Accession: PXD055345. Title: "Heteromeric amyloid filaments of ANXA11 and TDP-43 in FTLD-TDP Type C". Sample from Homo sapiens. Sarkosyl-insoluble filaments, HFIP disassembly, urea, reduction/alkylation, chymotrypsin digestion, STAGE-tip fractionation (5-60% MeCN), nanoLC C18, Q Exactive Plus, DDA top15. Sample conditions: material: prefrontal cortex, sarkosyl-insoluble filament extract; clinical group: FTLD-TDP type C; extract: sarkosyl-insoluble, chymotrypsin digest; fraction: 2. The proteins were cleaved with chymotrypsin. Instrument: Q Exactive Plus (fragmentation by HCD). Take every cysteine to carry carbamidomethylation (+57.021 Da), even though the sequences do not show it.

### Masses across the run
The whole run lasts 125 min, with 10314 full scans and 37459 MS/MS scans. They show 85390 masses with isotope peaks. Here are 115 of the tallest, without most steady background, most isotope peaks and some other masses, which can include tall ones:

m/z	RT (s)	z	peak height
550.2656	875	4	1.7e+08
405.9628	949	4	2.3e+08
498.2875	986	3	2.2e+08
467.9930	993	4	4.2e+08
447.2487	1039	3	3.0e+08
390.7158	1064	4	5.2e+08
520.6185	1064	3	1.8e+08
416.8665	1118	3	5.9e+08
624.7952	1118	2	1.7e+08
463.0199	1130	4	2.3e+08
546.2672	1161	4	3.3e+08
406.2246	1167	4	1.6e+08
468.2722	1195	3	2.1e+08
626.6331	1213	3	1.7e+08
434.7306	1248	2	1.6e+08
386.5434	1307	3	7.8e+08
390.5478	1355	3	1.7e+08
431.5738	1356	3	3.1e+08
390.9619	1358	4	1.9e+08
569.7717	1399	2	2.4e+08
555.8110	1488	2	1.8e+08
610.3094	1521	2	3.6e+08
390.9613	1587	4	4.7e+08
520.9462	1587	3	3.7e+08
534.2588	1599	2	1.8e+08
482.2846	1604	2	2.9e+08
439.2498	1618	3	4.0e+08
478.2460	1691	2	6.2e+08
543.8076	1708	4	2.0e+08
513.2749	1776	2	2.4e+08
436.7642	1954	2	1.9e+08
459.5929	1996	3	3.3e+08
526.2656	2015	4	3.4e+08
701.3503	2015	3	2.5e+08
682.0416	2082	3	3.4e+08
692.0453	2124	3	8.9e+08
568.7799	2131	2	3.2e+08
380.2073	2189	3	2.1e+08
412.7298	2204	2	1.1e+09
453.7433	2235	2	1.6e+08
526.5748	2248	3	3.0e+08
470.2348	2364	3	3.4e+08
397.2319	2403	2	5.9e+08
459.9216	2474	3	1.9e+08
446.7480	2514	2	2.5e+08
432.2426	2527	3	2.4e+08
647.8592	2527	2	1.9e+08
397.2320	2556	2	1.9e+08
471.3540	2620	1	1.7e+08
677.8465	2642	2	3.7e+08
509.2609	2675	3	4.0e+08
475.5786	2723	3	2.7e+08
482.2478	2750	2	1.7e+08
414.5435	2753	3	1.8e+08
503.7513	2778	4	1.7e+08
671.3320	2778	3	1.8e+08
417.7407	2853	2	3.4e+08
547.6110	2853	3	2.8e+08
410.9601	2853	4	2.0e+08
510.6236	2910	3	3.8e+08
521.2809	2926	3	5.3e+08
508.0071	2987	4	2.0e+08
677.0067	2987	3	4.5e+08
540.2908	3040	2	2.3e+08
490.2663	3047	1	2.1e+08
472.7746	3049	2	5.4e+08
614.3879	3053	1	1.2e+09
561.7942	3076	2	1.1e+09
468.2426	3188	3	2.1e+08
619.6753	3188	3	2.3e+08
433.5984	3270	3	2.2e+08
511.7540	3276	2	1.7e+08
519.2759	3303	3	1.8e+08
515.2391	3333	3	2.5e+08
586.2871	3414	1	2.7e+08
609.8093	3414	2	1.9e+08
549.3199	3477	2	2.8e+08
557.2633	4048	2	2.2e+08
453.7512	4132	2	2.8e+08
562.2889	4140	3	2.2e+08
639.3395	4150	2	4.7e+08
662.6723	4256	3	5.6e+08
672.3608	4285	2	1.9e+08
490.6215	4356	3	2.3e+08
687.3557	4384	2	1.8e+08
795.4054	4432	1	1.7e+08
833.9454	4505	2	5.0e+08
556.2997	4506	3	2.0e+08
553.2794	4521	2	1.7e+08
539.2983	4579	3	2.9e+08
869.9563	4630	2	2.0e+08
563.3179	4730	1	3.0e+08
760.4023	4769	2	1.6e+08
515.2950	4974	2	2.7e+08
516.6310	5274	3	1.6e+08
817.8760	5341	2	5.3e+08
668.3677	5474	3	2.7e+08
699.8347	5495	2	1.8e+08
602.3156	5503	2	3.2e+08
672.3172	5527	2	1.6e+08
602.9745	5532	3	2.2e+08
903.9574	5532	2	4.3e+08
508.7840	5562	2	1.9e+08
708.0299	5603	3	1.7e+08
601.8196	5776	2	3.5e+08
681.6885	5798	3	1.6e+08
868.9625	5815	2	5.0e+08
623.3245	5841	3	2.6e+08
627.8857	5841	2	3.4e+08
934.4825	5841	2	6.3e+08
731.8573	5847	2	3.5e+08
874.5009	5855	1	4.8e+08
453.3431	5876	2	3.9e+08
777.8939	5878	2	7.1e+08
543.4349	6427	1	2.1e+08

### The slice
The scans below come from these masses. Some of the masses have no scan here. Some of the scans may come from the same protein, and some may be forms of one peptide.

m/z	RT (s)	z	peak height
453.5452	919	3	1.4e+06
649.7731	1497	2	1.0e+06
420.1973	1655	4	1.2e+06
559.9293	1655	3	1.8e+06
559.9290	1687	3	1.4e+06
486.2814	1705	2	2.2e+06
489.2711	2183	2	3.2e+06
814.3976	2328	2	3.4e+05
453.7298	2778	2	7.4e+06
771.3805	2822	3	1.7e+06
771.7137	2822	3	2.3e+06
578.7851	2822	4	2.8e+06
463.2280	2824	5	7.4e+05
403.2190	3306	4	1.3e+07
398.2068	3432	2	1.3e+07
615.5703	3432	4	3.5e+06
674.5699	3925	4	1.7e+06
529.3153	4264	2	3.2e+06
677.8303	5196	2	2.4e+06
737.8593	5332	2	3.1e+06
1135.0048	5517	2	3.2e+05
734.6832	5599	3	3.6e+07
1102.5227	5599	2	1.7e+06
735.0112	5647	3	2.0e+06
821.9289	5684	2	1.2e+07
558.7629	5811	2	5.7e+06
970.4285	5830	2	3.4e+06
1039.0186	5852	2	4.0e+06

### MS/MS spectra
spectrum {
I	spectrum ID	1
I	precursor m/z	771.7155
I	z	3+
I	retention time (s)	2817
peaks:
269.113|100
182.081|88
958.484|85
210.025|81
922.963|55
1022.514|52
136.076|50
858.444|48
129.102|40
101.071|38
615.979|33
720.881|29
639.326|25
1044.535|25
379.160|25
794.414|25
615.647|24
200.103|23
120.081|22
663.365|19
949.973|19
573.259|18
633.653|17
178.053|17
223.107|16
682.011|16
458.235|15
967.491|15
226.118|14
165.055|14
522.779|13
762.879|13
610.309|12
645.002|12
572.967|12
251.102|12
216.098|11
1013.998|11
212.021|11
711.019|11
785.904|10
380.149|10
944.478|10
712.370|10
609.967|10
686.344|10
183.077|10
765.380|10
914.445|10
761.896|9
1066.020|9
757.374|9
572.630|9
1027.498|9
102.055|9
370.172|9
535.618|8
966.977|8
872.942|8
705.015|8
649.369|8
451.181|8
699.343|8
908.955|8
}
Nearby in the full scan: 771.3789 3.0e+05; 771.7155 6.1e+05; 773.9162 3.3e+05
Peak labels:
| m/z | ion |
|---|---|
| 101.071 | immonium Q |
| 102.055 | immonium E |
| 120.081 | immonium F |
| 136.076 | immonium Y |
| 182.081 | y1 |
| 200.103 | int AQ |
| 216.098 | int QS |
| 251.102 | y2-18 |
| 269.113 | y2 |
| 370.172 | b4-17 |
| 379.160 | y3-18 |
| 380.149 | y3-17 |
| 451.181 | y4-17 |
| 458.235 | b5 |
| 573.259 | b6 |
| 663.365 | b13(2+) |
| 686.344 | b7 |
| 712.370 | b14-17(2+) |
| 720.881 | b14(2+) |
| 765.380 | p-18(3+) |
| 785.904 | b15-17(2+) |
| 794.414 | b15(2+) |
| 858.444 | b16(2+) |
| 914.445 | b17-17(2+) |
| 922.963 | b17(2+) |
| 949.973 | b18-17(2+) |
| 958.484 | b18(2+) |
| 1013.998 | b19-17(2+) |
| 1022.514 | b19(2+) |
| 1066.020 | b20(2+) |
Possible sequences: {"SGNKADLANKRAVDFQEAQSY isolated at M+1": "99%"}

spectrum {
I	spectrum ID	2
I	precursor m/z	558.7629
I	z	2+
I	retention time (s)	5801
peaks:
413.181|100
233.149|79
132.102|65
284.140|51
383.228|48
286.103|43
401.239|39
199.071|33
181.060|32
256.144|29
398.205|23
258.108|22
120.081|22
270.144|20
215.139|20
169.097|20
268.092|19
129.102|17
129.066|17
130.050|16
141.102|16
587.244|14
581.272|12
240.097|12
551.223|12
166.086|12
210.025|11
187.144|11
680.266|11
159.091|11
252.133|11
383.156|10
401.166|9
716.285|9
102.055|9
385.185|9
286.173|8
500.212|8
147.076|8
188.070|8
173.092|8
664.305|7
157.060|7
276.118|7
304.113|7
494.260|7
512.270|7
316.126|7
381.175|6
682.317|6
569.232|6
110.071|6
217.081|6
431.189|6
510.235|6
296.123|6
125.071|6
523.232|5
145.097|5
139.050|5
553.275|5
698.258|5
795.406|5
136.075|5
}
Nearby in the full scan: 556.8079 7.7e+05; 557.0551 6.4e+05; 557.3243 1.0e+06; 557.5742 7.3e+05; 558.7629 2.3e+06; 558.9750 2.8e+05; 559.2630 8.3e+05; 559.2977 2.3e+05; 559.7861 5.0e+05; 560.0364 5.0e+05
Peak labels:
| m/z | ion |
|---|---|
| 102.055 | a1 |
| 130.050 | b1 |
| 132.102 | y1 |
| 141.102 | int PA-28 |
| 145.097 | int AT-28 |
| 159.091 | immonium W |
| 169.097 | int PA |
| 173.092 | int AT |
| 199.071 | b2-18 |
| 215.139 | y2-18 |
| 217.081 | b2 |
| 233.149 | y2 |
| 252.133 | int PAT-18 |
| 256.144 | int PW-28 |
| 270.144 | int PAT |
| 276.118 | a3 |
| 284.140 | int PW |
| 286.103 | b3-18 |
| 286.173 | y3-18 |
| 304.113 | b3 |
| 316.126 | int WE |
| 383.156 | b4-18 |
| 383.228 | y4-18 |
| 401.166 | b4 |
| 401.239 | y4 |
| 413.181 | int PWE |
| 500.212 | int SPWE |
| 510.235 | int PWEP |
| 512.270 | y5-18 |
| 569.232 | b5-18 |
| 581.272 | int PWEPA |
| 587.244 | b5 |
| 682.317 | int PWEPAT |
| 716.285 | b6 |
| 795.406 | y7-18 |
Possible sequences: {"[Acetyl]-SSSPWEPATL": "99%"}

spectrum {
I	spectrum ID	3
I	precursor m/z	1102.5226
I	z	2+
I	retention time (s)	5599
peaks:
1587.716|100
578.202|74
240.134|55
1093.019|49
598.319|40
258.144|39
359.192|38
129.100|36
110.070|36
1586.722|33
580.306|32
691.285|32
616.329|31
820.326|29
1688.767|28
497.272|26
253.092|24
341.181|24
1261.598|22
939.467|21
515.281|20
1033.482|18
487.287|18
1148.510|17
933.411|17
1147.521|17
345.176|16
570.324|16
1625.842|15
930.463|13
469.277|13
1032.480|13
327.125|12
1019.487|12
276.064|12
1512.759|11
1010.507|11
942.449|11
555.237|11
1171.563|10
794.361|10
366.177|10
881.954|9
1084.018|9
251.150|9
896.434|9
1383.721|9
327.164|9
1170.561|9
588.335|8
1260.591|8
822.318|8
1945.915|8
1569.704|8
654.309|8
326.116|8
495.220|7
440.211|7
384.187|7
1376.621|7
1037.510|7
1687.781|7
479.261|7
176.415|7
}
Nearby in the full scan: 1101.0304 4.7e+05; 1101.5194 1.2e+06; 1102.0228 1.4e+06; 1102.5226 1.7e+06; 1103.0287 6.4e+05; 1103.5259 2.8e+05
Peak labels:
| m/z | ion |
|---|---|
| 110.070 | immonium H |
| 240.134 | b2-18 |
| 251.150 | int LH |
| 258.144 | b2 |
| 276.064 | int DC |
| 326.116 | y2 |
| 327.164 | b3-18 |
| 345.176 | b3 |
| 384.187 | b4-18 |
| 495.220 | int ELHD |
| 497.272 | b5-18 |
| 515.281 | b5 |
| 578.202 | y4 |
| 598.319 | b6-18 |
| 616.329 | b6 |
| 691.285 | y5 |
| 794.361 | y13(2+) |
| 820.326 | y6 |
| 881.954 | b16(2+) |
| 930.463 | b17-18(2+) |
| 933.411 | y7 |
| 939.467 | b17(2+) |
| 1019.487 | b18(2+) |
| 1032.480 | y8 |
| 1033.482 | y8 isotope |
| 1037.510 | y18(2+) |
| 1093.019 | p-18(2+) |
| 1147.521 | y9 |
| 1171.563 | b11 |
| 1260.591 | y10 |
| 1261.598 | y10 isotope |
| 1383.721 | b13 |
| 1512.759 | b14 |
| 1569.704 | y13-18 |
| 1587.716 | y13 |
| 1625.842 | b15 |
| 1688.767 | y14 |
| 1945.915 | y17 |
Possible sequences: {"EKSGLTPN[Deamidated]DIDVIELHDCF isolated at M+1": "75%", "EKSGLTPNDIDVIELHDCF isolated at M+2": "15%"}
The extra dalton could be deamidation or an isotope peak.

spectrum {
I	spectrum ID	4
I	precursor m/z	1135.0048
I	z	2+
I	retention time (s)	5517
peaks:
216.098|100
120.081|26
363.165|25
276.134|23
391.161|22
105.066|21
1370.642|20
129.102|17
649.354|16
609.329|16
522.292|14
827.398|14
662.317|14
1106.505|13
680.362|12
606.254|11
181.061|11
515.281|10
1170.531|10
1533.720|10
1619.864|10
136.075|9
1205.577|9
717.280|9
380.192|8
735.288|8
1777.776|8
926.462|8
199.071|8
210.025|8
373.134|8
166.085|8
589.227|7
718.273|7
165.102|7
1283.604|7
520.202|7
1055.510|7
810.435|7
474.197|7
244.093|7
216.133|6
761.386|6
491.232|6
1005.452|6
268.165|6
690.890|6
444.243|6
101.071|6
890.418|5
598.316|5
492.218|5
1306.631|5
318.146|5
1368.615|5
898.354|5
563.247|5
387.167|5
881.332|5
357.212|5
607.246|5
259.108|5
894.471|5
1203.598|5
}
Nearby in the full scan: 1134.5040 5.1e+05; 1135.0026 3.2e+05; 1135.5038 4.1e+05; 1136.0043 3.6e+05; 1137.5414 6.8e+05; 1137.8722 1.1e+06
Peak labels:
| m/z | ion |
|---|---|
| 101.071 | immonium Q |
| 120.081 | immonium F |
| 136.075 | immonium Y |
| 166.085 | y1 |
| 199.071 | b2-17 |
| 216.098 | b2 |
| 216.133 | int SK |
| 244.093 | int QD |
| 276.134 | int QF |
| 318.146 | int VM[Oxidation]A |
| 357.212 | int KEV |
| 363.165 | b3 |
| 373.134 | int QDE |
| 391.161 | int FQD |
| 444.243 | int SKEV |
| 474.197 | b4-17 |
| 491.232 | b4 |
| 520.202 | int FQDE |
| 522.292 | y4 |
| 589.227 | b5-17 |
| 606.254 | b5 |
| 609.329 | y5 |
| 680.362 | y6 |
| 717.280 | b6-18 |
| 718.273 | b6-17 |
| 735.288 | b6 |
| 827.398 | y7 |
| 881.332 | b7-17 |
| 898.354 | b7 |
| 926.462 | y8 |
| 1055.510 | y9 |
| 1170.531 | y10 |
| 1283.604 | y11 |
| 1370.642 | y12 |
| 1533.720 | y13 |
| 1777.776 | y15 |
Possible sequences: {"SQFQDEYSLDEVM[Oxidation]ASKEVF isolated at M+1": "99%"}

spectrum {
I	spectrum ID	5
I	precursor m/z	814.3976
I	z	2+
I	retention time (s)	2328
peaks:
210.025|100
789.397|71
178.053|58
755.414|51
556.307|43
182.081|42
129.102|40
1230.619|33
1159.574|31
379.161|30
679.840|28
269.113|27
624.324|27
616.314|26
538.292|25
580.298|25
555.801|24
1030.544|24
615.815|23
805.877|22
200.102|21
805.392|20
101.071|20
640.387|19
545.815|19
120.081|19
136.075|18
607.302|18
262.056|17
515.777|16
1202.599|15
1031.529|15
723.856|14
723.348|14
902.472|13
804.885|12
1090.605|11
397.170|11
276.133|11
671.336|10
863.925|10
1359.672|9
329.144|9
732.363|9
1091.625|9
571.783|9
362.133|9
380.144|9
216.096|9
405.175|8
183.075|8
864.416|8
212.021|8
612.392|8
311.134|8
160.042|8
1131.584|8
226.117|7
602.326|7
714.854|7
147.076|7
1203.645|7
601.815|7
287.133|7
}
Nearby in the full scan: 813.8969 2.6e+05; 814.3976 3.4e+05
Peak labels:
| m/z | ion |
|---|---|
| 101.071 | immonium Q |
| 120.081 | immonium F |
| 136.075 | immonium Y |
| 182.081 | y1 |
| 200.102 | int AQ |
| 216.096 | int QS |
| 269.113 | y2 |
| 276.133 | int FQ |
| 287.133 | int AQS |
| 311.134 | int QEA-18 |
| 329.144 | int QEA |
| 379.161 | y3-18 |
| 380.144 | y3-17 |
| 397.170 | y3 |
| 405.175 | int FQE |
| 515.777 | b9(2+) |
| 571.783 | b10-17(2+) |
| 580.298 | b10(2+) |
| 607.302 | b11-17(2+) |
| 612.392 | a6 |
| 615.815 | b11(2+) |
| 616.314 | b11(2+) isotope |
| 640.387 | b6 |
| 671.336 | b12-17(2+) |
| 679.840 | b12(2+) |
| 714.854 | b13-17(2+) |
| 723.348 | b13(2+) |
| 723.856 | b13(2+) isotope |
| 755.414 | b7 |
| 804.885 | p-18(2+) |
| 805.392 | p-17(2+) |
| 902.472 | b8 |
| 1030.544 | b9 |
| 1131.584 | a10 |
| 1159.574 | b10 |
| 1230.619 | b11 |
Possible sequences: {"ANKRAVDFQEAQSY isolated at M+1": "99%"}

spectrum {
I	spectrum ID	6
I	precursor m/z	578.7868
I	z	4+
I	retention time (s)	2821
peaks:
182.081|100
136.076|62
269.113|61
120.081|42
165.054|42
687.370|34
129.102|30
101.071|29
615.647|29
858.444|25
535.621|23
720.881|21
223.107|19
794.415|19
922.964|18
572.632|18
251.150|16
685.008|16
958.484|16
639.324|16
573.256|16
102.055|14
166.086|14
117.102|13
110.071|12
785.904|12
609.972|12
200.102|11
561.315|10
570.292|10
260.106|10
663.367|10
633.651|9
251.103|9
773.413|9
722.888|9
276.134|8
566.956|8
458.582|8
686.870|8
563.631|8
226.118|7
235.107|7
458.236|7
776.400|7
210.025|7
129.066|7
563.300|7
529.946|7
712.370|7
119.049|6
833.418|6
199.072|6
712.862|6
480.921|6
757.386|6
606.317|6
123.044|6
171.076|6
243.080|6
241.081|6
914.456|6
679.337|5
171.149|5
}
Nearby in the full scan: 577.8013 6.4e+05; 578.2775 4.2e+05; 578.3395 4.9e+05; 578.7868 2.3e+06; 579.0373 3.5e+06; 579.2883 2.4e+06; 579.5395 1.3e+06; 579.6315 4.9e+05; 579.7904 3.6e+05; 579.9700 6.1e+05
Peak labels:
| m/z | ion |
|---|---|
| 101.071 | immonium Q |
| 102.055 | immonium E |
| 120.081 | immonium F |
| 136.076 | immonium Y |
| 182.081 | y1 |
| 200.102 | int AQ |
| 251.103 | y2-18 |
| 269.113 | y2 |
| 276.134 | int FQ |
| 458.236 | b5 |
| 480.921 | b14(3+) |
| 529.946 | b15(3+) |
| 572.632 | b16(3+) |
| 573.256 | b6 |
| 615.647 | b17(3+) |
| 639.324 | b18(3+) |
| 663.367 | b13(2+) |
| 712.370 | b14-17(2+) |
| 720.881 | b14(2+) |
| 757.386 | b8 |
| 785.904 | b15-17(2+) |
| 794.415 | b15(2+) |
| 858.444 | b16(2+) |
| 914.456 | b17-17(2+) |
| 922.964 | b17(2+) |
| 958.484 | b18(2+) |
Possible sequences: {"SGNKADLANKRAVDFQEAQSY": "99%"}

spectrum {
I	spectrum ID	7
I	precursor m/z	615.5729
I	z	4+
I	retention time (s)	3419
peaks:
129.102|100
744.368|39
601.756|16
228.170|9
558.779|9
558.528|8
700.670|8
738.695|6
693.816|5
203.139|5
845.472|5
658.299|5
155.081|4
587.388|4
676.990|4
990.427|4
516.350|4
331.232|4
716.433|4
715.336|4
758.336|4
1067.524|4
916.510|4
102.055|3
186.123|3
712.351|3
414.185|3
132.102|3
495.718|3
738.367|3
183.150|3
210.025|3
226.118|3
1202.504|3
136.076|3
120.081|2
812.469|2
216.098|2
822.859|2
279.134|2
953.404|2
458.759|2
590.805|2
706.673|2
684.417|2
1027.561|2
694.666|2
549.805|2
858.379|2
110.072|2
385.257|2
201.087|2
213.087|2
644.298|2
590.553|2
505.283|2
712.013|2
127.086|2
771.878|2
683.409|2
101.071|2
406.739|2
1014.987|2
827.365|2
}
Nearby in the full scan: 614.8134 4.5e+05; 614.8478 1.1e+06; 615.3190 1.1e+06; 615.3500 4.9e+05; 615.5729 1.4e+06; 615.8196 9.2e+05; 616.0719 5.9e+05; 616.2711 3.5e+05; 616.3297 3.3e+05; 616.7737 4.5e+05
Peak labels:
| m/z | ion |
|---|---|
| 102.055 | immonium E |
| 132.102 | y1 |
| 136.076 | immonium Y |
| 203.139 | y2 |
| 226.118 | int PGA |
| 228.170 | b2 |
| 331.232 | y3 |
| 385.257 | int AGKK |
| 458.759 | y9(2+) |
| 516.350 | y5 |
| 558.528 | y21(4+) |
| 558.779 | y21(4+) isotope |
| 587.388 | y6 |
| 590.553 | y22(4+) |
| 590.805 | y22(4+) isotope |
| 712.013 | y20(3+) |
| 712.351 | y20(3+) isotope |
| 715.336 | b13(2+) |
| 716.433 | y7 |
| 744.368 | y21(3+) |
| 771.878 | b14(2+) |
| 845.472 | y8 |
| 916.510 | y9 |
| 1067.524 | y20(2+) |
Possible sequences: {"VKPGAENSRDYPDLAEEAGKKAL isolated at M+1": "99%"}

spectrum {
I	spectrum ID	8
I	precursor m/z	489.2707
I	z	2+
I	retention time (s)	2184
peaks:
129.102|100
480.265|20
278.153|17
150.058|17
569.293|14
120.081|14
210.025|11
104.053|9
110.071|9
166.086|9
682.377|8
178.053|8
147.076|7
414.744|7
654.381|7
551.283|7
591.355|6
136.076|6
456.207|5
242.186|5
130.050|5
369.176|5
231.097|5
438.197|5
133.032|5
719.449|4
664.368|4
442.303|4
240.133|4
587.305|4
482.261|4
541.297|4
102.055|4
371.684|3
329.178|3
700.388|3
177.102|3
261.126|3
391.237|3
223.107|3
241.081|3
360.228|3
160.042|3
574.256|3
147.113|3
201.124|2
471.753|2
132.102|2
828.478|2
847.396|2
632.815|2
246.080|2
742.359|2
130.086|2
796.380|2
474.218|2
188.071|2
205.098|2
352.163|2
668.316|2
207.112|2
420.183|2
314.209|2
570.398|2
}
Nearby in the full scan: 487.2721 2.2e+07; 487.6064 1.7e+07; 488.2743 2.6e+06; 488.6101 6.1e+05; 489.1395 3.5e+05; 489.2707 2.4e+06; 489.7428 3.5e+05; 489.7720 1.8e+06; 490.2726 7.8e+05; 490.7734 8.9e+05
Peak labels:
| m/z | ion |
|---|---|
| 102.055 | a1 |
| 104.053 | immonium M |
| 150.058 | y1 |
| 231.097 | a2 |
| 241.081 | b2-18 |
| 261.126 | y2-17 |
| 278.153 | y2 |
| 314.209 | int SII |
| 360.228 | y6(2+) |
| 369.176 | b3-18 |
| 391.237 | y3 |
| 414.744 | b7(2+) |
| 442.303 | int KSII |
| 456.207 | b4-18 |
| 474.218 | b4 |
| 480.265 | p-18(2+) |
| 569.293 | b5-18 |
| 587.305 | b5 |
| 591.355 | y5 |
| 682.377 | b6-18 |
| 700.388 | b6 |
| 719.449 | y6 |
| 828.478 | b7 |
Possible sequences: {"EEKSIIKM": "99%"}

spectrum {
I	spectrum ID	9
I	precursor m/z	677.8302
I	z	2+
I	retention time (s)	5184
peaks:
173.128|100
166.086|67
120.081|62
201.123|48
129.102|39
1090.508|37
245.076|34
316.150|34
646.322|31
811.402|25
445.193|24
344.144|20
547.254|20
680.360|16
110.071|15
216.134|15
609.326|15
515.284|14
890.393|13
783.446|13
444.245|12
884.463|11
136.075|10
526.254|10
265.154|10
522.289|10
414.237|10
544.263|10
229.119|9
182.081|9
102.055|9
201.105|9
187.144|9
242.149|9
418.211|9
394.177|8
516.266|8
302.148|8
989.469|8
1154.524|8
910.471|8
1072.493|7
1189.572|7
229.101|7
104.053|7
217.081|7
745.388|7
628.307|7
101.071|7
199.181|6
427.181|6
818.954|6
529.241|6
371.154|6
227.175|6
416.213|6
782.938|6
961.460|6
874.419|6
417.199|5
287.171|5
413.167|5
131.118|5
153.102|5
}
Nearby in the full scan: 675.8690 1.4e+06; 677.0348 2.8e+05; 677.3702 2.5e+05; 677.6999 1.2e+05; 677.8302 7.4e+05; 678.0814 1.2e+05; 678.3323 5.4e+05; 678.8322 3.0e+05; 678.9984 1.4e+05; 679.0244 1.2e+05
Peak labels:
| m/z | ion |
|---|---|
| 102.055 | immonium E |
| 104.053 | immonium M |
| 120.081 | immonium F |
| 166.086 | y1 |
| 173.128 | a2 |
| 201.123 | b2 |
| 216.134 | int SK |
| 217.081 | int DE-28 |
| 229.119 | int LD |
| 245.076 | int DE |
| 265.154 | y2 |
| 287.171 | int ASK |
| 316.150 | b3 |
| 344.144 | int DEV |
| 416.213 | int ASKE |
| 417.199 | a4 |
| 418.211 | int MASK |
| 427.181 | b4-18 |
| 444.245 | int SKEV |
| 445.193 | b4 |
| 516.266 | a5 |
| 522.289 | y4 |
| 526.254 | b5-18 |
| 544.263 | b5 |
| 609.326 | y5 |
| 680.360 | y6 |
| 811.402 | y7 |
| 910.471 | y8 |
| 961.460 | b9 |
| 1072.493 | b10-18 |
| 1090.508 | b10 |
| 1189.572 | b11 |
Possible sequences: {"SLDEVMASKEVF": "99%"}

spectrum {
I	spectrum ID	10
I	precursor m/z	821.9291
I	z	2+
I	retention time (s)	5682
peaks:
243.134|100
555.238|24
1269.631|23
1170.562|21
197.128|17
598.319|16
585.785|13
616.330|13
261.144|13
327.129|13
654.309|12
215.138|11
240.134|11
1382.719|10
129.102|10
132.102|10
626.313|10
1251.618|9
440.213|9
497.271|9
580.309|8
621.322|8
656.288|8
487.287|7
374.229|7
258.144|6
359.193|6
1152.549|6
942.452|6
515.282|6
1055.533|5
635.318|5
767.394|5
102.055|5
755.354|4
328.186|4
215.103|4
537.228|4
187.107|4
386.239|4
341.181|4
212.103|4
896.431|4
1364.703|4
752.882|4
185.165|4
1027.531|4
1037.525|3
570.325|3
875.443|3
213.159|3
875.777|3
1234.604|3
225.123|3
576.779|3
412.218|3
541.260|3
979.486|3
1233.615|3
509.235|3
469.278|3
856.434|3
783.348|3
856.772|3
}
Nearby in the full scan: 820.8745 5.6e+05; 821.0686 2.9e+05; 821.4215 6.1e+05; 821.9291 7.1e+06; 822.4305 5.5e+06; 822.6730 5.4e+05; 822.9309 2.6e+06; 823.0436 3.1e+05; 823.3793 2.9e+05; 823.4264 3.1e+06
Peak labels:
| m/z | ion |
|---|---|
| 102.055 | a1 |
| 132.102 | y1 |
| 185.165 | int VI-28 |
| 187.107 | int DV-28 |
| 197.128 | int LT-18 |
| 212.103 | int PN |
| 213.159 | int VI |
| 215.103 | int DV |
| 215.138 | int LT |
| 240.134 | b2-18 |
| 243.134 | y2-18 |
| 258.144 | b2 |
| 261.144 | y2 |
| 327.129 | int PND |
| 328.186 | int IDV |
| 359.193 | int SGLT |
| 374.229 | y3 |
| 386.239 | int KSGL |
| 440.213 | int PNDI |
| 487.287 | a5 |
| 497.271 | b5-18 |
| 515.282 | b5 |
| 555.238 | int PNDID |
| 576.779 | b11-18(2+) |
| 585.785 | b11(2+) |
| 598.319 | b6-18 |
| 616.330 | b6 |
| 626.313 | b12-18(2+) |
| 635.318 | b12(2+) |
| 654.309 | int PNDIDV |
| 942.452 | b9 |
| 1027.531 | y9 |
| 1037.525 | b10-18 |
| 1055.533 | b10 |
| 1152.549 | b11-18 |
| 1170.562 | b11 |
| 1251.618 | b12-18 |
| 1269.631 | b12 |
| 1364.703 | b13-18 |
| 1382.719 | b13 |
Possible sequences: {"EKSGLTPNDIDVIEL": "99%"}

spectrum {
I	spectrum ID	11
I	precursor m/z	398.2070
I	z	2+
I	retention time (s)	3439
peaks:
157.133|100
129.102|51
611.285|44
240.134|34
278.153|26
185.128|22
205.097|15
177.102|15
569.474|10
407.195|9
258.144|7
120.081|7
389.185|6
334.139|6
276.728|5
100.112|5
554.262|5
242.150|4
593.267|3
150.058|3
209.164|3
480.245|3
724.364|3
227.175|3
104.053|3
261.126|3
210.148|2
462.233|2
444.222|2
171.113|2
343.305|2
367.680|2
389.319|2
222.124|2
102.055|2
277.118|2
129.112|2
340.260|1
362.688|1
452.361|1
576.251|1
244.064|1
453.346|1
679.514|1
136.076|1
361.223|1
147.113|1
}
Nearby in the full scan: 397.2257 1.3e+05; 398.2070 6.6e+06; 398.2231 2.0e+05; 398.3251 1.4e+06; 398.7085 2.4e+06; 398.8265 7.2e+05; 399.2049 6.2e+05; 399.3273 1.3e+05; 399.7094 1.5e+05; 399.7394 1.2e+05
Peak labels:
| m/z | ion |
|---|---|
| 102.055 | immonium E |
| 104.053 | immonium M |
| 120.081 | immonium F |
| 150.058 | y1 |
| 157.133 | a2 |
| 171.113 | int LG |
| 177.102 | int GF-28 |
| 185.128 | b2 |
| 205.097 | int GF |
| 240.134 | int EK-18 |
| 242.150 | b3 |
| 258.144 | int EK |
| 261.126 | y2-17 |
| 277.118 | int FE |
| 278.153 | y2 |
| 334.139 | int GFE |
| 362.688 | y6(2+) |
| 389.185 | y3-18 |
| 407.195 | y3 |
| 462.233 | int GFEK |
| 554.262 | y4 |
| 611.285 | y5 |
| 724.364 | y6 |
Possible sequences: {"ALGFEKM": "99%"}

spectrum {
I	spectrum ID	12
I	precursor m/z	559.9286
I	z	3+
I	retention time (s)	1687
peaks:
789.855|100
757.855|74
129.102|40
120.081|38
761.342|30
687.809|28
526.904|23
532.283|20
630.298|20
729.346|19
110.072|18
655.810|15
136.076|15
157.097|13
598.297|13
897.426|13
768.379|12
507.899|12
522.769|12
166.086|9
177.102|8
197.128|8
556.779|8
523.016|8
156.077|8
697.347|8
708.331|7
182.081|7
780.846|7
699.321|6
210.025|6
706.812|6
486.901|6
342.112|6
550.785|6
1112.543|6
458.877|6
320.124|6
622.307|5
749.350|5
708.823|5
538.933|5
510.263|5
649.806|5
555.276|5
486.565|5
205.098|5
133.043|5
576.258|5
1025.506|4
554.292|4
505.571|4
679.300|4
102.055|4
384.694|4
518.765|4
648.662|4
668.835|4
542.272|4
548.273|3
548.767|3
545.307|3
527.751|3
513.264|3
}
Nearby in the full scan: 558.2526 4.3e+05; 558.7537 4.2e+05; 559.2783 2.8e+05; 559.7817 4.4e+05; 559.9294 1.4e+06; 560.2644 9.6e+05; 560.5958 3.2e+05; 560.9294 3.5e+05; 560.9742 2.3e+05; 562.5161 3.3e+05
Peak labels:
| m/z | ion |
|---|---|
| 102.055 | immonium E |
| 120.081 | immonium F |
| 129.102 | a2 |
| 133.043 | immonium C(cam) |
| 136.076 | immonium Y |
| 157.097 | b2 |
| 177.102 | int GF-28 |
| 182.081 | y1 |
| 205.098 | int GF |
| 320.124 | int GFD |
| 342.112 | y2 |
| 384.694 | y6(2+) |
| 458.877 | y11(3+) |
| 507.899 | y12(3+) |
| 513.264 | y8(2+) |
| 526.904 | y13(3+) |
| 548.273 | y9-17(2+) |
| 556.779 | y9(2+) |
| 598.297 | y10-64(2+) |
| 630.298 | y10(2+) |
| 655.810 | y11-64(2+) |
| 668.835 | b12(2+) |
| 679.300 | y11-17(2+) |
| 687.809 | y11(2+) |
| 697.347 | y5 |
| 729.346 | y12-64(2+) |
| 757.855 | y13-64(2+) |
| 761.342 | y12(2+) |
| 768.379 | y6 |
| 780.846 | y13-18(2+) |
| 789.855 | y13(2+) |
| 897.426 | y7 |
| 1025.506 | y8 |
| 1112.543 | y9 |
Possible sequences: {"VGFDM[Oxidation]SKEAARKCY": "99%"}

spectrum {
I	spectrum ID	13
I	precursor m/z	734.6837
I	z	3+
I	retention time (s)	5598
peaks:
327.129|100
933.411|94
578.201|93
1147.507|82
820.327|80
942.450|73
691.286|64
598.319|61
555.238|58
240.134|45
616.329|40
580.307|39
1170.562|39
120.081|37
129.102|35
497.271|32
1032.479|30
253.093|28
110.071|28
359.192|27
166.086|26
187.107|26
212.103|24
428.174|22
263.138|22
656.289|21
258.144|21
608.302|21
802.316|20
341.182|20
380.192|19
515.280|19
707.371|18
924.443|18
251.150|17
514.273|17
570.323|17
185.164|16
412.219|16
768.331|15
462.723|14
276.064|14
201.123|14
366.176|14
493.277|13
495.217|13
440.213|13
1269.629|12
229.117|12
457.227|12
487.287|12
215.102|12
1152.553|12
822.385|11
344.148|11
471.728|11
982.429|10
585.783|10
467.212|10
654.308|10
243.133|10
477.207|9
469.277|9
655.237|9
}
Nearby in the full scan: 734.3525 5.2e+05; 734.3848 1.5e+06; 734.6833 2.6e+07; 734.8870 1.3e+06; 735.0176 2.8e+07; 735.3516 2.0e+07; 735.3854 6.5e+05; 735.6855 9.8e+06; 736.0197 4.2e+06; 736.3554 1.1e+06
Compared with scan 10, the neutral mass is about 559.19 Da heavier. Shared peaks include scan 10's b2, b5, b6, b9, b11, b11(2+) and b12. Shifted by that mass: scan 10's y1 to 691.286 (y5 here), y2 to 820.327 (y6 here), y3 to 933.411 (y7 here).
Peak labels:
| m/z | ion |
|---|---|
| 110.071 | immonium H |
| 120.081 | immonium F |
| 166.086 | y1 |
| 187.107 | int DV-28 |
| 201.123 | int DI-28 |
| 212.103 | int PN |
| 215.102 | int DV |
| 229.117 | int DI |
| 240.134 | b2-18 |
| 243.133 | int IE |
| 251.150 | int LH |
| 253.093 | int HD |
| 258.144 | b2 |
| 276.064 | int DC |
| 327.129 | int PND |
| 359.192 | int SGLT |
| 366.176 | int LHD |
| 380.192 | int ELH |
| 428.174 | int TPND |
| 440.213 | int PNDI |
| 457.227 | int DVIE |
| 462.723 | b9-18(2+) |
| 467.212 | y7(2+) |
| 471.728 | b9(2+) |
| 487.287 | a5 |
| 493.277 | int IELH |
| 495.217 | int ELHD |
| 497.271 | b5-18 |
| 515.280 | b5 |
| 555.238 | int PNDID |
| 578.201 | y4 |
| 585.783 | b11(2+) |
| 598.319 | b6-18 |
| 616.329 | b6 |
| 654.308 | int PNDIDV |
| 691.286 | y5 |
| 802.316 | y6-18 |
| 820.327 | y6 |
| 924.443 | b9-18 |
| 933.411 | y7 |
| 942.450 | b9 |
| 1032.479 | y8 |
| 1147.507 | y9 |
| 1152.553 | b11-18 |
| 1170.562 | b11 |
| 1269.629 | b12 |
Possible sequences: {"EKSGLTPNDIDVIELHDCF": "99%"}

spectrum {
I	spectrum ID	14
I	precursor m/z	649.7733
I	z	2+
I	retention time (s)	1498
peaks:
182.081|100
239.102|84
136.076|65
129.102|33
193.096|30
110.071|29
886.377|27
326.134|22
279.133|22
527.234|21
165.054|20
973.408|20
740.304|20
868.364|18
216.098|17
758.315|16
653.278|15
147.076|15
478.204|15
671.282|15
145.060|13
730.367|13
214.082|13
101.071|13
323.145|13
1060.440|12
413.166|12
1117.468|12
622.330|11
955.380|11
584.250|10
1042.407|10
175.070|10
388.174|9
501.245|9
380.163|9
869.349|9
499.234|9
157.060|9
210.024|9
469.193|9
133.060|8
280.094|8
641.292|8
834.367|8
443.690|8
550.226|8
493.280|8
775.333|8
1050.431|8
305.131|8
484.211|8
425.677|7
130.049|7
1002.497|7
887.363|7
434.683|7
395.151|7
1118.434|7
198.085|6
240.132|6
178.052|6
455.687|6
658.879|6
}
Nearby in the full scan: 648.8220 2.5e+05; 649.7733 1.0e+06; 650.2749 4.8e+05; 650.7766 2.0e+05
Peak labels:
| m/z | ion |
|---|---|
| 101.071 | immonium Q |
| 110.071 | immonium H |
| 136.076 | immonium Y |
| 145.060 | int GS |
| 147.076 | int SS-28 |
| 157.060 | int SS-18 |
| 175.070 | int SS |
| 182.081 | y1 |
| 198.085 | int SQ-18 |
| 216.098 | int SQ |
| 239.102 | y2 |
| 305.131 | b3-18 |
| 323.145 | b3 |
| 326.134 | y3 |
| 380.163 | b4 |
| 395.151 | y4-18 |
| 413.166 | y4 |
| 434.683 | b9-18(2+) |
| 443.690 | b9(2+) |
| 478.204 | b10-18(2+) |
| 527.234 | b5 |
| 550.226 | b12-18(2+) |
| 584.250 | b6 |
| 653.278 | b7-18 |
| 671.282 | b7 |
| 740.304 | b8-18 |
| 758.315 | b8 |
| 868.364 | b9-18 |
| 869.349 | b9-17 |
| 886.377 | b9 |
| 973.408 | b10 |
| 1060.440 | b11 |
| 1117.468 | b12 |
Possible sequences: {"GQHGFGSSQSSGY": "99%"}

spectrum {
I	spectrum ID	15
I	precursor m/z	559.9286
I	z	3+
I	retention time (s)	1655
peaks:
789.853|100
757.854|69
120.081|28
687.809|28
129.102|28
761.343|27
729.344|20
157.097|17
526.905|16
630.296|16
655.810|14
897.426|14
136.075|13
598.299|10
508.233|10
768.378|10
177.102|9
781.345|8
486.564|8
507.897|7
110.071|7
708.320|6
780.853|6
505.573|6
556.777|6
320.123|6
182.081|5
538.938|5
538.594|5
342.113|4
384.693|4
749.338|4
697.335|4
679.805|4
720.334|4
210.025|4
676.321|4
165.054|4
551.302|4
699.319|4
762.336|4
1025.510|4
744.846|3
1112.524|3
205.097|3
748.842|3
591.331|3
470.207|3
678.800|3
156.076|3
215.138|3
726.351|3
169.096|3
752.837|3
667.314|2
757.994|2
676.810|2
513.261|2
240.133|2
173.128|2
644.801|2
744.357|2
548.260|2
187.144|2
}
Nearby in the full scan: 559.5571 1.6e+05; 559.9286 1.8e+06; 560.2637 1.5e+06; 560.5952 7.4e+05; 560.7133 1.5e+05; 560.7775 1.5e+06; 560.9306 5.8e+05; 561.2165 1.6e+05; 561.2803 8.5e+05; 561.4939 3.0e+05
Same precursor as scan 12. Shared peaks include that scan's y8(2+), y9(2+), y10(2+), y11(2+), y12(2+), y12(3+), y13(2+) and y13(3+).
Peak labels:
| m/z | ion |
|---|---|
| 120.081 | immonium F |
| 129.102 | a2 |
| 136.075 | immonium Y |
| 157.097 | b2 |
| 177.102 | int GF-28 |
| 182.081 | y1 |
| 205.097 | int GF |
| 320.123 | int GFD |
| 342.113 | y2 |
| 384.693 | y6(2+) |
| 470.207 | y3 |
| 507.897 | y12(3+) |
| 508.233 | y12(3+) isotope |
| 513.261 | y8(2+) |
| 526.905 | y13(3+) |
| 538.594 | p-64(3+) |
| 548.260 | y9-17(2+) |
| 556.777 | y9(2+) |
| 598.299 | y10-64(2+) |
| 630.296 | y10(2+) |
| 655.810 | y11-64(2+) |
| 678.800 | y11-18(2+) |
| 687.809 | y11(2+) |
| 697.335 | y5 |
| 729.344 | y12-64(2+) |
| 748.842 | b13(2+) |
| 749.338 | b13(2+) isotope |
| 752.837 | y12-17(2+) |
| 757.854 | y13-64(2+) |
| 761.343 | y12(2+) |
| 768.378 | y6 |
| 780.853 | y13-18(2+) |
| 781.345 | b7 |
| 789.853 | y13(2+) |
| 897.426 | y7 |
| 1025.510 | y8 |
Possible sequences: {"VGFDM[Oxidation]SKEAARKCY": "99%"}

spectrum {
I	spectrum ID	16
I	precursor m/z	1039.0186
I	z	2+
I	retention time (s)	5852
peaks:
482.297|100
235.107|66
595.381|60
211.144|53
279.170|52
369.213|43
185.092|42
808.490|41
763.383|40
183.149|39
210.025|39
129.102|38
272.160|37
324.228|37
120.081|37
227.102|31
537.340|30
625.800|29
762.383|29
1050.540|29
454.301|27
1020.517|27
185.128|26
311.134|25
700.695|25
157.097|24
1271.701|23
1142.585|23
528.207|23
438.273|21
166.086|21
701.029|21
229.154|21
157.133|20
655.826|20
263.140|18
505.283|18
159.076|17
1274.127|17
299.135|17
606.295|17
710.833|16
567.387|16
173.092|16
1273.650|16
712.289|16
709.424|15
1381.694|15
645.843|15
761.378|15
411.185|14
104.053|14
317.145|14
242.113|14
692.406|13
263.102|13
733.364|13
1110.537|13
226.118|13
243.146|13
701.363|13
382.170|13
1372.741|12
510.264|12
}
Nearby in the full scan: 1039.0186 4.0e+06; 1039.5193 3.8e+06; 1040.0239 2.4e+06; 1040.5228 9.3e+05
Peak labels:
| m/z | ion |
|---|---|
| 120.081 | immonium F |
| 159.076 | b2 |
| 166.086 | y1 |
| 272.160 | b3 |
| 279.170 | y2 |
| 317.145 | int ATGS |
| 324.228 | int IPI |
| 369.213 | b4 |
| 438.273 | int PIIN |
| 454.301 | a5 |
| 482.297 | b5 |
| 537.340 | int PIINV |
| 567.387 | a6 |
| 595.381 | b6 |
| 709.424 | b7 |
| 808.490 | b8 |
| 1381.694 | b13 |
Possible sequences: {"TGIPIINVNNNCATGSTALF": "99%"}

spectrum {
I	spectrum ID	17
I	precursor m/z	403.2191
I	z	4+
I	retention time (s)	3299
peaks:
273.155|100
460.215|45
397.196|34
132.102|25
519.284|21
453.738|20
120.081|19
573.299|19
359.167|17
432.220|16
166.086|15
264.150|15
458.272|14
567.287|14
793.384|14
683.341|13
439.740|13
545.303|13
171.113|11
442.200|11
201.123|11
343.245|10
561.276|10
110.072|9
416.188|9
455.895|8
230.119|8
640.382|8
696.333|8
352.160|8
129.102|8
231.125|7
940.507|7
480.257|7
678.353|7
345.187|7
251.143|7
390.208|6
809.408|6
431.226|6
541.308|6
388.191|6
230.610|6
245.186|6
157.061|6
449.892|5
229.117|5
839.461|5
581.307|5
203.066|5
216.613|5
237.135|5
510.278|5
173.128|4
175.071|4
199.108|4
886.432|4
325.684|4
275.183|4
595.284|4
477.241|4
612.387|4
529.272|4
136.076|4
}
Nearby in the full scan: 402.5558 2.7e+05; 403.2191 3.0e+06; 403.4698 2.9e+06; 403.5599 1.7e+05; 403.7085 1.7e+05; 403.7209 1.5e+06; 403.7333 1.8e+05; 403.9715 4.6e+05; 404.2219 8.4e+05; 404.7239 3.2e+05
Peak labels:
| m/z | ion |
|---|---|
| 110.072 | immonium H |
| 132.102 | y1 |
| 175.071 | a2 |
| 203.066 | b2 |
| 230.610 | b4(2+) |
| 245.186 | y2 |
| 352.160 | int HVD |
| 359.167 | b3 |
| 432.220 | a4 |
| 442.200 | b4-18 |
| 455.895 | b12(3+) |
| 460.215 | b4 |
| 480.257 | int DKHV |
| 510.278 | y9-18(2+) |
| 519.284 | y9(2+) |
| 545.303 | a5 |
| 567.287 | b10-18(2+) |
| 573.299 | b5 |
| 678.353 | int PTDKHV |
| 683.341 | b12(2+) |
| 839.461 | y7 |
| 886.432 | b8 |
| 940.507 | y8 |
Possible sequences: {"SDRTIPTDKHVDLL": "99%"}

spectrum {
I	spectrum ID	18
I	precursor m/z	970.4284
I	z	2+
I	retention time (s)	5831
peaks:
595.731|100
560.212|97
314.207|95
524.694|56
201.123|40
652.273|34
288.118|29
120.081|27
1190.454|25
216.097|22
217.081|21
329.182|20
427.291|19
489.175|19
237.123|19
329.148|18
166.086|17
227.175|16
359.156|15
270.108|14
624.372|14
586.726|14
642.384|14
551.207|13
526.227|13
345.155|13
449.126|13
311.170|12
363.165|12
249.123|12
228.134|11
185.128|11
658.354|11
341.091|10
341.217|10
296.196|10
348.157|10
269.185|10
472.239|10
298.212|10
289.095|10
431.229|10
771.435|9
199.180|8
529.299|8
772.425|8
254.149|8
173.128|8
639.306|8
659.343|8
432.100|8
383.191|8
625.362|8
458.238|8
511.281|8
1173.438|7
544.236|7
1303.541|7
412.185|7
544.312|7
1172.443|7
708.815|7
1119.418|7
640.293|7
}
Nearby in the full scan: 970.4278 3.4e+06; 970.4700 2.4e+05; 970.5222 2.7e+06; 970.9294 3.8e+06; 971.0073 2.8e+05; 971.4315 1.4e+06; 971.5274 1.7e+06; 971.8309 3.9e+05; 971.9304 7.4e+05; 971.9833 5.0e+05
Peak labels:
| m/z | ion |
|---|---|
| 120.081 | immonium F |
| 166.086 | y1 |
| 237.123 | y2 |
| 289.095 | b2 |
| 348.157 | y3-18 |
| 432.100 | b3-17 |
| 449.126 | b3 |
| 1119.418 | b11 |
| 1172.443 | b12-18 |
| 1173.438 | b12-17 |
| 1190.454 | b12 |
| 1303.541 | b13 |
Possible sequences: {"QCCPTSDGAAAAILASEAF": "90%"}

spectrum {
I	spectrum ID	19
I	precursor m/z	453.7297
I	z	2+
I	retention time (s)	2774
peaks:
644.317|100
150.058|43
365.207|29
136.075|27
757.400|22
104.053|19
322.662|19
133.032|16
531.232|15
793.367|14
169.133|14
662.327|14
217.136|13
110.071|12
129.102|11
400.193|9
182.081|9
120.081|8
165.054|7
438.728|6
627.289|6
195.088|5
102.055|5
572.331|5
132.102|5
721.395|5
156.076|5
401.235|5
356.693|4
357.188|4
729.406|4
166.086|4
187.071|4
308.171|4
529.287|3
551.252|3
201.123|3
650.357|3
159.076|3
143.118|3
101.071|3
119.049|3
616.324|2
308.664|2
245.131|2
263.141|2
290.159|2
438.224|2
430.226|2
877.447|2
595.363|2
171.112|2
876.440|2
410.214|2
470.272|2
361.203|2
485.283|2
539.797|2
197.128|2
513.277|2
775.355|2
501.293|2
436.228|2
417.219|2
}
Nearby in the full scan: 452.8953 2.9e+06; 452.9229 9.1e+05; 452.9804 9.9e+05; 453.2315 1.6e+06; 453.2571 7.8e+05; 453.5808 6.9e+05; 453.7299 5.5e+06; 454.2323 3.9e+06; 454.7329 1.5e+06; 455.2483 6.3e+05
Peak labels:
| m/z | ion |
|---|---|
| 101.071 | immonium Q |
| 104.053 | immonium M |
| 150.058 | y1 |
| 217.136 | a2 |
| 245.131 | b2 |
| 263.141 | y2 |
| 322.662 | b5(2+) |
| 400.193 | int RQD |
| 401.235 | b3 |
| 501.293 | a4 |
| 513.277 | int RQDL |
| 529.287 | b4 |
| 531.232 | int MRQD |
| 616.324 | a5 |
| 627.289 | b5-17 |
| 644.317 | b5 |
| 662.327 | y5 |
| 729.406 | a6 |
| 757.400 | b6 |
| 775.355 | y6-18 |
| 793.367 | y6 |
Possible sequences: {"LMRQDLM": "90%"}

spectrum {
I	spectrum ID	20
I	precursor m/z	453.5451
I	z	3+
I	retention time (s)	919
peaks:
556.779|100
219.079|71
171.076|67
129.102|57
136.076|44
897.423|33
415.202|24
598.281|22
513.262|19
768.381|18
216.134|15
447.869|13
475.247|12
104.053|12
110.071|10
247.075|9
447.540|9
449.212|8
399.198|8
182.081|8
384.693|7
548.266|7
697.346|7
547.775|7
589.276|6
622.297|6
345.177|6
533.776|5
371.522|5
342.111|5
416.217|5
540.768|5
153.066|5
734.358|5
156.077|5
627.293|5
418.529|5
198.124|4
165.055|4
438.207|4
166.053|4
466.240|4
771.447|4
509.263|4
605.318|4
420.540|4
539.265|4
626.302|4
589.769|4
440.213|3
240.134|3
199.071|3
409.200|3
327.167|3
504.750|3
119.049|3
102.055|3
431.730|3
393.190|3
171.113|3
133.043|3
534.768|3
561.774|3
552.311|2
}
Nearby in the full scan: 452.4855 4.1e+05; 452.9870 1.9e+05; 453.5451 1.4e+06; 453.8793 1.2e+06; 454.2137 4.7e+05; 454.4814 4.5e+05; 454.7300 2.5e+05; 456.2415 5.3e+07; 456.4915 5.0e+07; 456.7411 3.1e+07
Compared with scan 12, the neutral mass is about 319.15 Da lighter. Shared peaks include that scan's y1, y2, y5, y6, y6(2+), y7, y8(2+) and y9(2+). Moved by the same mass, divided by the ion's charge: scan 12's b12(2+) to 509.263 (b9(2+) here).
Peak labels:
| m/z | ion |
|---|---|
| 102.055 | immonium E |
| 104.053 | immonium M |
| 133.043 | immonium C(cam) |
| 136.076 | immonium Y |
| 182.081 | y1 |
| 198.124 | int SK-18 |
| 216.134 | int SK |
| 219.079 | a2 |
| 247.075 | b2 |
| 327.167 | int SKE-18 |
| 342.111 | y2 |
| 345.177 | int SKE |
| 371.522 | y9(3+) |
| 384.693 | y6(2+) |
| 415.202 | y10(3+) |
| 416.217 | int SKEA |
| 440.213 | y7-18(2+) |
| 447.540 | p-18(3+) |
| 447.869 | p-17(3+) |
| 449.212 | y7(2+) |
| 504.750 | y8-17(2+) |
| 509.263 | b9(2+) |
| 513.262 | y8(2+) |
| 547.775 | y9-18(2+) |
| 548.266 | y9-17(2+) |
| 556.779 | y9(2+) |
| 589.276 | b10(2+) |
| 622.297 | y10(2+) |
| 626.302 | y4 |
| 697.346 | y5 |
| 768.381 | y6 |
| 897.423 | y7 |
Possible sequences: {"DMSKEAARKCY": "99%"}

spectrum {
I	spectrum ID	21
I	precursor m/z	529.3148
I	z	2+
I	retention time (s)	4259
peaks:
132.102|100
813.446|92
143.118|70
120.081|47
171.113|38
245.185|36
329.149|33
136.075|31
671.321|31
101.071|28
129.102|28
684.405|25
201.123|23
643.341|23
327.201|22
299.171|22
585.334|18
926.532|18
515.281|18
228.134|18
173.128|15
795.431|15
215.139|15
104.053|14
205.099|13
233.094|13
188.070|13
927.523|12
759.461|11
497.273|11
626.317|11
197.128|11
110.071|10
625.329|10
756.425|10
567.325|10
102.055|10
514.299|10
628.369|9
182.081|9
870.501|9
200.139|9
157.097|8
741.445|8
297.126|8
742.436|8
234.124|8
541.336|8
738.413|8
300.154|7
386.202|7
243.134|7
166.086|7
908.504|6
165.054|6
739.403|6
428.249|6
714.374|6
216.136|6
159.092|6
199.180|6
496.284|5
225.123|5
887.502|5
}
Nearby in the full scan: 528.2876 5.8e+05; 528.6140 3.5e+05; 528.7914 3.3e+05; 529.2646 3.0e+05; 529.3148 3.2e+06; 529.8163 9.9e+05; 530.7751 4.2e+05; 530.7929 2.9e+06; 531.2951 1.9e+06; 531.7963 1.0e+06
Peak labels:
| m/z | ion |
|---|---|
| 101.071 | immonium Q |
| 102.055 | immonium E |
| 132.102 | y1 |
| 143.118 | a2 |
| 171.113 | b2 |
| 200.139 | int KA |
| 215.139 | int EI-28 |
| 216.136 | int SK |
| 225.123 | int EI-18 |
| 243.134 | int EI |
| 245.185 | y2 |
| 299.171 | b3 |
| 300.154 | int AVE |
| 386.202 | b4 |
| 428.249 | int KAVE |
| 496.284 | b5-18 |
| 497.273 | b5-17 |
| 514.299 | b5 |
| 567.325 | b6-18 |
| 585.334 | b6 |
| 684.405 | b7 |
| 741.445 | y7-18 |
| 742.436 | y7-17 |
| 759.461 | y7 |
| 795.431 | b8-18 |
| 813.446 | b8 |
| 926.532 | b9 |
Possible sequences: {"GLQSKAVEIL": "99%"}

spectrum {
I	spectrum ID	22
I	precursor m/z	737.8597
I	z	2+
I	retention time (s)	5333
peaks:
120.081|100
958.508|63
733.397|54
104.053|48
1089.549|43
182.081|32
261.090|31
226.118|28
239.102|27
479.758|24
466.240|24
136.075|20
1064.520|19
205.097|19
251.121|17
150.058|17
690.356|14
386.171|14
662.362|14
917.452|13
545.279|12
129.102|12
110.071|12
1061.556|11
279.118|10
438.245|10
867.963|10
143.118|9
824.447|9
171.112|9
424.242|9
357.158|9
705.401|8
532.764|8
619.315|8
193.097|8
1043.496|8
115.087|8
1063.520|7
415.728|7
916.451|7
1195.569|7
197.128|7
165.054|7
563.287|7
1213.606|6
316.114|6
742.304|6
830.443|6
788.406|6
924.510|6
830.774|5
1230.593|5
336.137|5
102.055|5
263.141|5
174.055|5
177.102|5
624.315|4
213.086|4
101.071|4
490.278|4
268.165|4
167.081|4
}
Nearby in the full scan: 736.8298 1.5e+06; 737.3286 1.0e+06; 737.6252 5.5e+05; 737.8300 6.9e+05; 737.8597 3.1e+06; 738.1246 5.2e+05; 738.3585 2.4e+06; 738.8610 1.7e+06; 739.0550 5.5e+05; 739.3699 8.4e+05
Peak labels:
| m/z | ion |
|---|---|
| 101.071 | immonium Q |
| 104.053 | immonium M |
| 110.071 | immonium H |
| 120.081 | immonium F |
| 136.075 | immonium Y |
| 143.118 | a2 |
| 171.112 | b2 |
| 177.102 | int FG-28 |
| 182.081 | y1 |
| 197.128 | int PV |
| 205.097 | int FG |
| 226.118 | int PQ |
| 239.102 | y2 |
| 251.121 | int MF-28 |
| 268.165 | int PVA |
| 279.118 | int MF |
| 336.137 | int MFG |
| 357.158 | int PQM |
| 386.171 | y3 |
| 415.728 | b9(2+) |
| 438.245 | a5 |
| 466.240 | b5 |
| 479.758 | b10(2+) |
| 545.279 | b11(2+) |
| 563.287 | b6 |
| 624.315 | int PVAPQM |
| 662.362 | b7 |
| 705.401 | a8 |
| 733.397 | b8 |
| 830.443 | b9 |
| 958.508 | b10 |
| 1061.556 | a11 |
| 1089.549 | b11 |
Possible sequences: {"GLSAHPVAPQMFGY": "99%"}

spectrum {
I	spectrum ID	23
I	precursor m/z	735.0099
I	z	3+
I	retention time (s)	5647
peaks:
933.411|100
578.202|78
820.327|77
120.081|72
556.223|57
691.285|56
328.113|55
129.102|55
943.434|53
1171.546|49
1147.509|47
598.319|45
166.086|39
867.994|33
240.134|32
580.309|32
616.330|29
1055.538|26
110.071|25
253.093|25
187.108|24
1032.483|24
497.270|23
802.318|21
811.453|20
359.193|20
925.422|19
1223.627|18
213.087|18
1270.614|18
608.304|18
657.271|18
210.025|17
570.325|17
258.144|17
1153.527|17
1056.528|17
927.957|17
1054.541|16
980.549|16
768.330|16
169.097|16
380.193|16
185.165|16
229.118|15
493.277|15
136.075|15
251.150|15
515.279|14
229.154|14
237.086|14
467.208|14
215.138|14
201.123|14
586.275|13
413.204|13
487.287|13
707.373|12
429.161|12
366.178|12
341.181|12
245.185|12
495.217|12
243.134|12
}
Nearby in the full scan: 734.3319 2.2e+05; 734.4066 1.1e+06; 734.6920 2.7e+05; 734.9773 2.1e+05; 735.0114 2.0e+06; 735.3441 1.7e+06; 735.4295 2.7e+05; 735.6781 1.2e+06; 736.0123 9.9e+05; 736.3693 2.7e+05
Relative to scan 13, this peptide measures about 0.98 Da heavier. Recurring here: scan 13's y1, y4, y5, y6, y7, y7(2+), y8 and y9. Shifted by that mass, divided by the ion's charge: scan 13's b9 to 943.434, b11 to 1171.546, b11(2+) to 586.275, b12 to 1270.614.
Peak labels:
| m/z | ion |
|---|---|
| 110.071 | immonium H |
| 120.081 | immonium F |
| 166.086 | y1 |
| 201.123 | int DI-28 |
| 213.087 | int PN[Deamidated] |
| 215.138 | int LT |
| 229.118 | int DI |
| 240.134 | b2-18 |
| 243.134 | int IE |
| 251.150 | int LH |
| 253.093 | int HD |
| 258.144 | b2 |
| 328.113 | int PN[Deamidated]D |
| 359.193 | int SGLT |
| 366.178 | int LHD |
| 380.193 | int ELH |
| 429.161 | int TPN[Deamidated]D |
| 467.208 | y7(2+) |
| 487.287 | a5 |
| 493.277 | int IELH |
| 495.217 | int ELHD |
| 497.270 | b5-18 |
| 515.279 | b5 |
| 556.223 | int PN[Deamidated]DID |
| 578.202 | y4 |
| 586.275 | b11(2+) |
| 598.319 | b6-18 |
| 616.330 | b6 |
| 691.285 | y5 |
| 802.318 | y6-18 |
| 820.327 | y6 |
| 925.422 | b9-18 |
| 933.411 | y7 |
| 943.434 | b9 |
| 1032.483 | y8 |
| 1056.528 | b10 |
| 1147.509 | y9 |
| 1153.527 | b11-18 |
| 1171.546 | b11 |
| 1270.614 | b12 |
Possible sequences: {"EKSGLTPN[Deamidated]DIDVIELHDCF": "95%"}

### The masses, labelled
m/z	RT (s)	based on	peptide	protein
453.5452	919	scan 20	DMSKEAARKCY	SCP2
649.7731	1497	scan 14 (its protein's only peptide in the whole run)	GQHGFGSSQSSGY	FLG2, a contaminant (rests on one peptide)
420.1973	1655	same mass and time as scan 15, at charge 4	VGFDM[Oxidation]SKEAARKCY	SCP2
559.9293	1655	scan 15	VGFDM[Oxidation]SKEAARKCY	SCP2
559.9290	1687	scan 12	VGFDM[Oxidation]SKEAARKCY	SCP2
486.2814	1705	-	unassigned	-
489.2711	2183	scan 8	EEKSIIKM	SCP2
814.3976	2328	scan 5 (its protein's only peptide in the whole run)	ANKRAVDFQEAQSY isolated at M+1	RAB5A (rests on one peptide)
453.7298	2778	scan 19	LMRQDLM	-
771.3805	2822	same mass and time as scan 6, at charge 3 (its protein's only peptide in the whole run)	SGNKADLANKRAVDFQEAQSY	RAB5A (rests on one peptide)
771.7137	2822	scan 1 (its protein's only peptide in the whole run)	SGNKADLANKRAVDFQEAQSY isolated at M+1	RAB5A (rests on one peptide)
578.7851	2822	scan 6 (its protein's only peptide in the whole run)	SGNKADLANKRAVDFQEAQSY	RAB5A (rests on one peptide)
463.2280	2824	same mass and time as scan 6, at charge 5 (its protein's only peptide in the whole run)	SGNKADLANKRAVDFQEAQSY	RAB5A (rests on one peptide)
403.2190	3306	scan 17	SDRTIPTDKHVDLL	SCP2
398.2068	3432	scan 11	ALGFEKM	SCP2
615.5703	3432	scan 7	VKPGAENSRDYPDLAEEAGKKAL isolated at M+1	SCP2
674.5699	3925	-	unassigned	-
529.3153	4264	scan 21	GLQSKAVEIL	SCP2
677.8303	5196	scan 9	SLDEVMASKEVF	SCP2
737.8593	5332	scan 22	GLSAHPVAPQMFGY	SCP2
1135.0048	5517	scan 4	SQFQDEYSLDEVM[Oxidation]ASKEVF isolated at M+1	SCP2
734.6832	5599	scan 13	EKSGLTPNDIDVIELHDCF	SCP2
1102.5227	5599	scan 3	EKSGLTPN[Deamidated]DIDVIELHDCF isolated at M+1 (uncertain)	SCP2
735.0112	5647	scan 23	EKSGLTPN[Deamidated]DIDVIELHDCF	SCP2
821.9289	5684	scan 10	EKSGLTPNDIDVIEL	SCP2
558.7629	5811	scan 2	[Acetyl]-SSSPWEPATL	SCP2
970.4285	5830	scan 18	QCCPTSDGAAAAILASEAF	SCP2
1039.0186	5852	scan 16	TGIPIINVNNNCATGSTALF	SCP2

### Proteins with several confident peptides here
- Scans 1, 5 and 6: 2 peptides of Ras-related protein Rab-5A (RAB5A, P20339). These scans cover residues 131-151 of its 215 residues.
- Scans 2, 3, 4, 7, 8, 9, 10, 11, 12, 13, 15, 16, 17, 18, 20, 21, 22 and 23: 15 peptides of Sterol carrier protein 2 (SCP2, P22307). These scans cover residues 2-11, 25-47, 83-102, 118-124, 134-147, 152-165, 198-216, 223-241, 246-255 and 268-308 of its 547 residues.